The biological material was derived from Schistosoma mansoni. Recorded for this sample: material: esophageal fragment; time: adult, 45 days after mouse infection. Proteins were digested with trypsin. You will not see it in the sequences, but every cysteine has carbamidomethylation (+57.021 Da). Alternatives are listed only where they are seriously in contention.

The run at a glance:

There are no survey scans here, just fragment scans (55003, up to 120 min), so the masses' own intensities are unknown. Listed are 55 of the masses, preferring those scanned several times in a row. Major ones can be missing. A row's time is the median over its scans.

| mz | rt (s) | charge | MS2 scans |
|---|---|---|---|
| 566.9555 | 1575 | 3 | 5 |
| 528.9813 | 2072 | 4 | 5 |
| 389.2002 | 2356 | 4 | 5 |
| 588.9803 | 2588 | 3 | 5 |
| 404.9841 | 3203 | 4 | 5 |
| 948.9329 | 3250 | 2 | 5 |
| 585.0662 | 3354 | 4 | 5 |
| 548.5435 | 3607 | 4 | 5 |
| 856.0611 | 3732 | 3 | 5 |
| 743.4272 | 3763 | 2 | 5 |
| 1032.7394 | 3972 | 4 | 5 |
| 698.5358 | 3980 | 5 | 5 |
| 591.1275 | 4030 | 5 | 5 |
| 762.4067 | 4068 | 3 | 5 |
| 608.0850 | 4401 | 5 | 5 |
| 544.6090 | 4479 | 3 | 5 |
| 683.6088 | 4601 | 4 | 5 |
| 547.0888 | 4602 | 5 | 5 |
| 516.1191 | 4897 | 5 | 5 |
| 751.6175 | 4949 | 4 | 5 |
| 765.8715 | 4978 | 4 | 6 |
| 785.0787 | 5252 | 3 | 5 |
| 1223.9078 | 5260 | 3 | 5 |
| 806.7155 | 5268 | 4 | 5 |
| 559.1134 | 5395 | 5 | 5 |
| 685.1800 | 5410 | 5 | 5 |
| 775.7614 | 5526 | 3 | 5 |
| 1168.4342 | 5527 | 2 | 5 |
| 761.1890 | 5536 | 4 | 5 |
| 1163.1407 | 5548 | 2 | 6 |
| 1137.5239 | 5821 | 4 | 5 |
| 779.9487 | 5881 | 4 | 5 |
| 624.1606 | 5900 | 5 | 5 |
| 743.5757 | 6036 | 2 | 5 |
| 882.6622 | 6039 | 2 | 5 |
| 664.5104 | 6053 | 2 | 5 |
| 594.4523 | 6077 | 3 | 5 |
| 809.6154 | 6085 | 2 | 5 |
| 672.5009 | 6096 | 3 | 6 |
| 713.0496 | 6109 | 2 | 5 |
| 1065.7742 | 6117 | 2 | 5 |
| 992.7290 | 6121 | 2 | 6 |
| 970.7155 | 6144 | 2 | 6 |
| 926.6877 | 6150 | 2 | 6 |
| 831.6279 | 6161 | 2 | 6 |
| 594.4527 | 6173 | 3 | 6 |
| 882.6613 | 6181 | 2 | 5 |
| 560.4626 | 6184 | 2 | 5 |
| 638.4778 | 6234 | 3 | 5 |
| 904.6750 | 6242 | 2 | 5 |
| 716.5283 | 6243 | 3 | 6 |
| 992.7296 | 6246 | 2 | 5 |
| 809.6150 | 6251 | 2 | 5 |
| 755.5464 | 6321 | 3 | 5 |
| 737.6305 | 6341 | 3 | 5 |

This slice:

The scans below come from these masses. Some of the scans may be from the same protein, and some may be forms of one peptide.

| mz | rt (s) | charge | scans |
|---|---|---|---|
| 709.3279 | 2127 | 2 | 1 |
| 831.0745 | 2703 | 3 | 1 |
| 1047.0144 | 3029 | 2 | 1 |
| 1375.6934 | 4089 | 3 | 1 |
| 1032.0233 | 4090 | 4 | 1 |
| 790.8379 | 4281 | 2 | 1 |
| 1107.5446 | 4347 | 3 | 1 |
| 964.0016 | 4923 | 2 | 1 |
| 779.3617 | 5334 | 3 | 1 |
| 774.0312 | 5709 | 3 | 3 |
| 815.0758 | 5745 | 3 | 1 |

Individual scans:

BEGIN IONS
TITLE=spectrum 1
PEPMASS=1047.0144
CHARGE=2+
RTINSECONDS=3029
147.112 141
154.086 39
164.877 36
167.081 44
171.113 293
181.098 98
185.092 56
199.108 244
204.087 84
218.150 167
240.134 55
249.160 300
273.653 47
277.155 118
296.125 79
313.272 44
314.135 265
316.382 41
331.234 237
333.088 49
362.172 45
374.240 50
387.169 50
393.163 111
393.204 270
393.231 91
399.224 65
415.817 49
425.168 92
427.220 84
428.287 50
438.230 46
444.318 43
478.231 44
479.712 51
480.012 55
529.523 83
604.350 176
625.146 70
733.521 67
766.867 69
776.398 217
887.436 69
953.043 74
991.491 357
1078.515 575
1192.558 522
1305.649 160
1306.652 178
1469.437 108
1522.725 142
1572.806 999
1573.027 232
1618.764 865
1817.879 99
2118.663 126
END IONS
Assignments:
147.112: y1
167.081: internal PS-H2O
171.113: internal PT-CO
181.098: internal PT-H2O
185.092: internal PS
199.108: internal PT
218.150: y2
249.160: a2
277.155: b2
296.125: internal PSE-H2O
314.135: internal PSE
331.234: y3
333.088: internal GDC
362.172: internal YPT
427.220: internal PSEL
444.318: y4
604.350: y5
776.398: y7
887.436: y8-NH3
991.491: y9
1078.515: y10
1192.558: y11
1305.649: y12
1306.652: y12 M+1
1618.764: y15
Possible identities:
1. LYPTPSELNSSQGDCIIAK, 99%

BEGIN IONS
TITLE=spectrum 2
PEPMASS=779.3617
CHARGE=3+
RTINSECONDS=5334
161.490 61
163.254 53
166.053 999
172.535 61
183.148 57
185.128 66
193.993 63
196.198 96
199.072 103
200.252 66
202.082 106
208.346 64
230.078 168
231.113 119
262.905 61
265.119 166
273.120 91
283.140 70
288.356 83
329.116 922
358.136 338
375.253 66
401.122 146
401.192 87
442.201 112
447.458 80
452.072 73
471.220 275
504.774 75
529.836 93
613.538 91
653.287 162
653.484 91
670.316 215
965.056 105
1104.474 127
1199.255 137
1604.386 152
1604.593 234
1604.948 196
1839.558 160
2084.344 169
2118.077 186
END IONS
Assignments:
166.053: y1
185.128: internal AL
202.082: a2
230.078: b2
265.119: y2-CH4SO
273.120: internal NSA
329.116: y2
358.136: b3
442.201: y3
471.220: b4
653.287: b6-NH3
670.316: b6
Possible identities:
1. NDQLQALFTESEFVNSALYM(ox), 90%

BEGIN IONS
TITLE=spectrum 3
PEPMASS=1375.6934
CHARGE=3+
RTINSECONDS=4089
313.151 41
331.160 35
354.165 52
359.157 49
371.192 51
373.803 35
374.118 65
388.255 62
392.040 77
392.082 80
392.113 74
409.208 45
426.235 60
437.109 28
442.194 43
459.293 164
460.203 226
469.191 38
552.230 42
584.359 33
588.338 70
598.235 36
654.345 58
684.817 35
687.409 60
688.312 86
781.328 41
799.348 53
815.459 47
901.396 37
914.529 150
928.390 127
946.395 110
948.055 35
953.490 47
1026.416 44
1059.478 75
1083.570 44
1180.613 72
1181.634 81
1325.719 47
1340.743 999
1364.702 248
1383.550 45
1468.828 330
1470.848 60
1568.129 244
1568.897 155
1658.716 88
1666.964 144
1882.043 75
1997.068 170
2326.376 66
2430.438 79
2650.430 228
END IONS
Assignments:
313.151: b3-H2O
331.160: b3
359.157: internal TQE
371.192: internal QEL
374.118: internal DEE
388.255: y3
426.235: internal PTLN
442.194: b4-H2O
459.293: y4
460.203: b4
588.338: y5
654.345: internal PTLNLD
687.409: y6
688.312: b6
799.348: b7-H2O
815.459: y7
914.529: y8
928.390: b8-H2O
946.395: b8
1059.478: b9
1325.719: y24(2+)
1340.743: y12
1468.828: y13
1666.964: y15
1882.043: y17
1997.068: y18
2650.430: y24
Possible identities:
1. TTQELDEEIGETEPTLNLDDNTVVKPLTDVQVEALQK, 90%

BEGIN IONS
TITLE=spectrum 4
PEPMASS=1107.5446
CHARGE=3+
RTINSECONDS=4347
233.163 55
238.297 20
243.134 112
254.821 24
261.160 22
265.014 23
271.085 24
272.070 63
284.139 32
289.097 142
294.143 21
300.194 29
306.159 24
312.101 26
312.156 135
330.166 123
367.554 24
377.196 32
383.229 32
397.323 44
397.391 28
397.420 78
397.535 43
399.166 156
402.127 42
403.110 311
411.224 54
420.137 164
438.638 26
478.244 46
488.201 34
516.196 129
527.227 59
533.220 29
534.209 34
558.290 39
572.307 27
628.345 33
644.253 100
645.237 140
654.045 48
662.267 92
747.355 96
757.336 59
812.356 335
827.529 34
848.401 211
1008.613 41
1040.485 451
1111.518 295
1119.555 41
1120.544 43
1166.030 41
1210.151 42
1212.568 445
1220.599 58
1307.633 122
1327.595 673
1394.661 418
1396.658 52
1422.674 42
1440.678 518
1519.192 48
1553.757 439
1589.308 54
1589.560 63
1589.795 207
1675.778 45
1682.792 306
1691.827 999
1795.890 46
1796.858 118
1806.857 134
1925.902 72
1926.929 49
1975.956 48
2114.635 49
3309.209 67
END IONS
Assignments:
300.194: internal SLV
312.156: b3-H2O
330.166: b3
399.166: internal PWD
411.224: b4-H2O
527.227: internal PWDQ
558.290: b5-H2O
747.355: y6
848.401: y7
1119.555: y10
1220.599: y11
1307.633: y12
1394.661: y13
1691.827: y16
1806.857: y17
1926.929: b17
Possible identities:
1. ESLVFLEPWDQGIDPTVSSTGTITSNSFHR, 90%

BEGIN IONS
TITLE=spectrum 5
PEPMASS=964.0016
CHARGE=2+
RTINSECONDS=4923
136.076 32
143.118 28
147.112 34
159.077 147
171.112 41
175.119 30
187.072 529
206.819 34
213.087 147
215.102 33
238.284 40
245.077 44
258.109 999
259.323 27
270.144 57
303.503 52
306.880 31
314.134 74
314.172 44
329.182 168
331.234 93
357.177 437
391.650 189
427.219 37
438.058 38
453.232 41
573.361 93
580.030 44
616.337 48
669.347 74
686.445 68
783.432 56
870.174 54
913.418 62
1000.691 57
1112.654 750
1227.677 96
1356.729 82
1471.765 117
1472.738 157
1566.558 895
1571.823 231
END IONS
Assignments:
143.118: internal AV-CO
147.112: y1
159.077: a2
171.112: internal AV
187.072: b2
213.087: internal DP
215.102: internal VD
245.077: internal DE
258.109: b3
314.134: internal DPT
314.172: internal VVD
329.182: a4
331.234: y3
357.177: b4
427.219: internal PTDL
573.361: y5
669.347: internal PTDLIE
686.445: y6
1112.654: y10
1227.677: y11
1356.729: y12
1471.765: y13
Possible identities:
1. DAAVVDEDPTDLIEIALK, 99%

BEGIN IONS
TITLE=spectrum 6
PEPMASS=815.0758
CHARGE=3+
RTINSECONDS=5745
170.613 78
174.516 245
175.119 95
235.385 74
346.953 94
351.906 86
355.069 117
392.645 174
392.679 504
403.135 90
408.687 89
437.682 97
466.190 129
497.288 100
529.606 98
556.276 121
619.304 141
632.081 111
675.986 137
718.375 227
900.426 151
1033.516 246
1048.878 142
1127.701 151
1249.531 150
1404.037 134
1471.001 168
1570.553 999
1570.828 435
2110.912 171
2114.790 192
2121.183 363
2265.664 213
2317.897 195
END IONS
Assignments:
175.119: y1
556.276: b5
619.304: y5
718.375: y6
1033.516: y9
Possible identities:
1. VPDMIIQEAADNISEVVSELDR, 60%

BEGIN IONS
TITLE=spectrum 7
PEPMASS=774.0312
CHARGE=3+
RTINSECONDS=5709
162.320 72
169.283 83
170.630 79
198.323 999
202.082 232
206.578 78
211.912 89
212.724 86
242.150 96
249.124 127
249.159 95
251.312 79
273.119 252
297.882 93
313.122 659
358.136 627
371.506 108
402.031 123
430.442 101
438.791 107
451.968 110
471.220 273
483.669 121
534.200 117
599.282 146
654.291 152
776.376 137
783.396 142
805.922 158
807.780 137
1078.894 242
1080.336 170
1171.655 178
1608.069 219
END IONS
Relative to scan 2, this peptide measures about 15.99 Da lighter. Recurring here: scan 2's b3 and b4. Moved by the same mass: that scan's y2 to 313.122.
Assignments:
202.082: a2
273.119: internal NSA
313.122: y2
358.136: b3
471.220: b4
599.282: b5
783.396: b7
Possible identities:
1. NDQLQALFTESEFVNSALYM, 90%

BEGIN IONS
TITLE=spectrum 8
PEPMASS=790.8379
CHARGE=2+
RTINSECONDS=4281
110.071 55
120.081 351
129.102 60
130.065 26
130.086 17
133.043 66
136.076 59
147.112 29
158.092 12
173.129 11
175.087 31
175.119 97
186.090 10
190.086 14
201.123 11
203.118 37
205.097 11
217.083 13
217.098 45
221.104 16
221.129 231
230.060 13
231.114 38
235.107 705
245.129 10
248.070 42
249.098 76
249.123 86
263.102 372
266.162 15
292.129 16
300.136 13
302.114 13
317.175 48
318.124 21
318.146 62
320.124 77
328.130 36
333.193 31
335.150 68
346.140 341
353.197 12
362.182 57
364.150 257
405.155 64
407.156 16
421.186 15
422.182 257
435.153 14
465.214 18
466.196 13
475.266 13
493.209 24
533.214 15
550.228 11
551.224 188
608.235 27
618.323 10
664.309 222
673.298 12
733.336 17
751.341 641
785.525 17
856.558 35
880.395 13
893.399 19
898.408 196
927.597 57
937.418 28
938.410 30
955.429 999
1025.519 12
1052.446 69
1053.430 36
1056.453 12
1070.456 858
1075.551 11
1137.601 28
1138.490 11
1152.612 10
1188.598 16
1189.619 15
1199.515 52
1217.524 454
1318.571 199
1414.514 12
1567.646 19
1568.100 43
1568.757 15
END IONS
Assignments:
120.081: imm. F
133.043: imm. C(cam)
158.092: y1-NH3
173.129: internal SL-CO
175.119: y1
201.123: internal SL
205.097: internal GF
217.083: internal ES
221.129: internal FT-CO
230.060: internal SC-H2O
231.114: internal FT-H2O
235.107: a2
248.070: internal SC
249.123: internal FT
263.102: b2
292.129: internal GFS
318.124: y2-NH3
320.124: internal FDG
335.150: y2
346.140: b3-H2O
364.150: b3
405.155: y3-NH3
407.156: internal DGFS
422.182: y3
493.209: b4-H2O
533.214: y4-H2O
551.224: y4
608.235: b5-H2O
664.309: y5
751.341: y6
880.395: y7-H2O
898.408: y7
937.418: y8-H2O
938.410: y8-NH3
955.429: y8
1052.446: y9-H2O
1053.430: y9-NH3
1070.456: y9
1199.515: y10-H2O
1217.524: y10
1318.571: y11
Possible identities:
1. DFTFDGFSLESCR, 99%

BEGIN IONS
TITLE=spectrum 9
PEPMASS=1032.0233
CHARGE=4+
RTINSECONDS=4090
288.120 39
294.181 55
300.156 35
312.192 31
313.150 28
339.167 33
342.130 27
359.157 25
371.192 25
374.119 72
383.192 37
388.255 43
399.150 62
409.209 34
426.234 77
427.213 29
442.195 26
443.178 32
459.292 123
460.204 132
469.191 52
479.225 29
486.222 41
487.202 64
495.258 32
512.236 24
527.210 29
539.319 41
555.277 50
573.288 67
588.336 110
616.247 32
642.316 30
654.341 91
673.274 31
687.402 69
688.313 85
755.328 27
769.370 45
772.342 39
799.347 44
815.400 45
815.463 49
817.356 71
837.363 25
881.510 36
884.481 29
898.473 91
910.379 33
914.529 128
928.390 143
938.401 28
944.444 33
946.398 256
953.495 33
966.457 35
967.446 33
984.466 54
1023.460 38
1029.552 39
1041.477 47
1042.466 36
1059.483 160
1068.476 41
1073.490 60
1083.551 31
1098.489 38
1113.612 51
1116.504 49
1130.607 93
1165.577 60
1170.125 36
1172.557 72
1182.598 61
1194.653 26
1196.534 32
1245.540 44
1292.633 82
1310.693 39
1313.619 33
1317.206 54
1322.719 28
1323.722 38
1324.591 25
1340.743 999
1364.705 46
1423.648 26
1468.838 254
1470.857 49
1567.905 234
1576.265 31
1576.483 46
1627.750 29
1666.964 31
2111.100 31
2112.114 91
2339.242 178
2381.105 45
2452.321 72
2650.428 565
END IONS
The same neutral mass as scan 3, at another charge and at about the same time. The peaks in common include that scan's y5, y6, y7, y8, y12, y13, y15 and y24.
Assignments:
288.120: internal GET
294.181: internal PTL-H2O
300.156: internal EIG
312.192: internal PTL
313.150: b3-H2O
359.157: internal TQE
371.192: internal QEL
374.119: internal DEE
388.255: y3
426.234: internal PTLN
442.195: b4-H2O
443.178: b4-NH3
459.292: y4
460.204: b4
486.222: internal QELD
487.202: internal ELDE
539.319: internal PTLNL
555.277: b5-H2O
573.288: b5
588.336: y5
654.341: internal PTLNLD
687.402: y6
688.313: b6
799.347: b7-H2O
815.463: y7
817.356: b7
914.529: y8
928.390: b8-H2O
946.398: b8
1029.552: y9
1041.477: b9-H2O
1059.483: b9
1098.489: b10-H2O
1116.504: b10
1130.607: y10
1170.125: y21(2+)
1245.540: b11
1317.206: y24-NH3(2+)
1322.719: y12-H2O
1323.722: y12-NH3
1340.743: y12
1468.838: y13
1567.905: y14
1666.964: y15
2112.114: y19
2339.242: y21
2452.321: y22
2650.428: y24
Possible identities:
1. TTQELDEEIGETEPTLNLDDNTVVKPLTDVQVEALQK, 99%

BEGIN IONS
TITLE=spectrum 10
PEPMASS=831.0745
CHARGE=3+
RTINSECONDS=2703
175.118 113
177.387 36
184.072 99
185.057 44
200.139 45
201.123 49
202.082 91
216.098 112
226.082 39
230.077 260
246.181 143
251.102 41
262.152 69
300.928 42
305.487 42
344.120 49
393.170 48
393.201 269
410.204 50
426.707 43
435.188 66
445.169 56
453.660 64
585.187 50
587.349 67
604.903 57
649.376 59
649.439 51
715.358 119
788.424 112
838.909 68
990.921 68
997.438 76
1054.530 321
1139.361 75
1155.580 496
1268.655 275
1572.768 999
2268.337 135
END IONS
Assignments:
202.082: a2
230.077: b2
246.181: y2
344.120: b3
445.169: b4
587.349: y5
788.424: y7
1054.530: y9
1155.580: y10
1268.655: y11
Possible identities:
1. NDNTNITTYSVITHESNNNIVK, 90%

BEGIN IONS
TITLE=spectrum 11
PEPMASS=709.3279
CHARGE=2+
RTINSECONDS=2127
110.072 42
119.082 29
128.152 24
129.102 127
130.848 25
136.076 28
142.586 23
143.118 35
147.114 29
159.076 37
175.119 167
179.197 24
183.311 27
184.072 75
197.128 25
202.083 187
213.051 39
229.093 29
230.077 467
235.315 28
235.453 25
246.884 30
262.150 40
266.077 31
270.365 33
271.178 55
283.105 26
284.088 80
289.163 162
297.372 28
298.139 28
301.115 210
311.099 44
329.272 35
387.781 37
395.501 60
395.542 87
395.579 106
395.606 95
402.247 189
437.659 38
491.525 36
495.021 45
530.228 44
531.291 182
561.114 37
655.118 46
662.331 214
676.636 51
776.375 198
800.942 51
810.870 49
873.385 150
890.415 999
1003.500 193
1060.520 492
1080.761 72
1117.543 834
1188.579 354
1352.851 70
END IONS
Assignments:
175.119: y1
202.083: a2
213.051: b2-NH3
229.093: internal NN
230.077: b2
283.105: b3-H2O
284.088: b3-NH3
289.163: y2
301.115: b3
402.247: y3
531.291: y4
662.331: y5
776.375: y6
873.385: y7-NH3
890.415: y7
1003.500: y8
1060.520: y9
1117.543: y10
1188.579: y11
Possible identities:
1. NDAGGINNMEINR, 99%

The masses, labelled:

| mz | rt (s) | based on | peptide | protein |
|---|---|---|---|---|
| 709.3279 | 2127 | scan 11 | NDAGGINNMEINR | Putative multiple pdz domain protein (A0A3Q0KQL5) |
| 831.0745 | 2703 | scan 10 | NDNTNITTYSVITHESNNNIVK | Putative multiple pdz domain protein (A0A3Q0KQL5) |
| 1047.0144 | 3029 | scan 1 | LYPTPSELNSSQGDCIIAK | Putative multiple pdz domain protein (A0A3Q0KQL5) |
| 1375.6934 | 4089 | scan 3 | TTQELDEEIGETEPTLNLDDNTVVKPLTDVQVEALQK | Family C2 unassigned peptidase (C02 family) (A0A3Q0KJ03) |
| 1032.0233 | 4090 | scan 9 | TTQELDEEIGETEPTLNLDDNTVVKPLTDVQVEALQK | Family C2 unassigned peptidase (C02 family) (A0A3Q0KJ03) |
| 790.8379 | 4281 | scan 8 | DFTFDGFSLESCR | Family C2 unassigned peptidase (C02 family) (A0A3Q0KJ03) |
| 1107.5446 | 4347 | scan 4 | ESLVFLEPWDQGIDPTVSSTGTITSNSFHR | Putative multiple pdz domain protein (A0A3Q0KQL5) |
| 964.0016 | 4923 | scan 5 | DAAVVDEDPTDLIEIALK | Putative multiple pdz domain protein (A0A3Q0KQL5) |
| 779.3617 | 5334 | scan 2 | NDQLQALFTESEFVNSALYM(ox) | Family C2 unassigned peptidase (C02 family) (A0A3Q0KJ03) |
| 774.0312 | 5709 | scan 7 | NDQLQALFTESEFVNSALYM | Family C2 unassigned peptidase (C02 family) (A0A3Q0KJ03) |
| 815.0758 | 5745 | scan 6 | VPDMIIQEAADNISEVVSELDR (uncertain) | Putative multiple pdz domain protein (A0A3Q0KQL5), if the peptide is right |

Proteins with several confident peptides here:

- Scans 1, 4, 5, 10 and 11: 5 peptides of Putative multiple pdz domain protein (A0A3Q0KQL5). These scans cover residues 312-330, 346-375, 439-451, 575-596 and 1057-1074 of its 1600 residues. Scan 6 may belong here too.
- Scans 2, 3, 7, 8 and 9: 3 peptides of Family C2 unassigned peptidase (C02 family) (A0A3Q0KJ03). These scans cover residues 580-616, 644-656 and 760-779 of its 779 residues.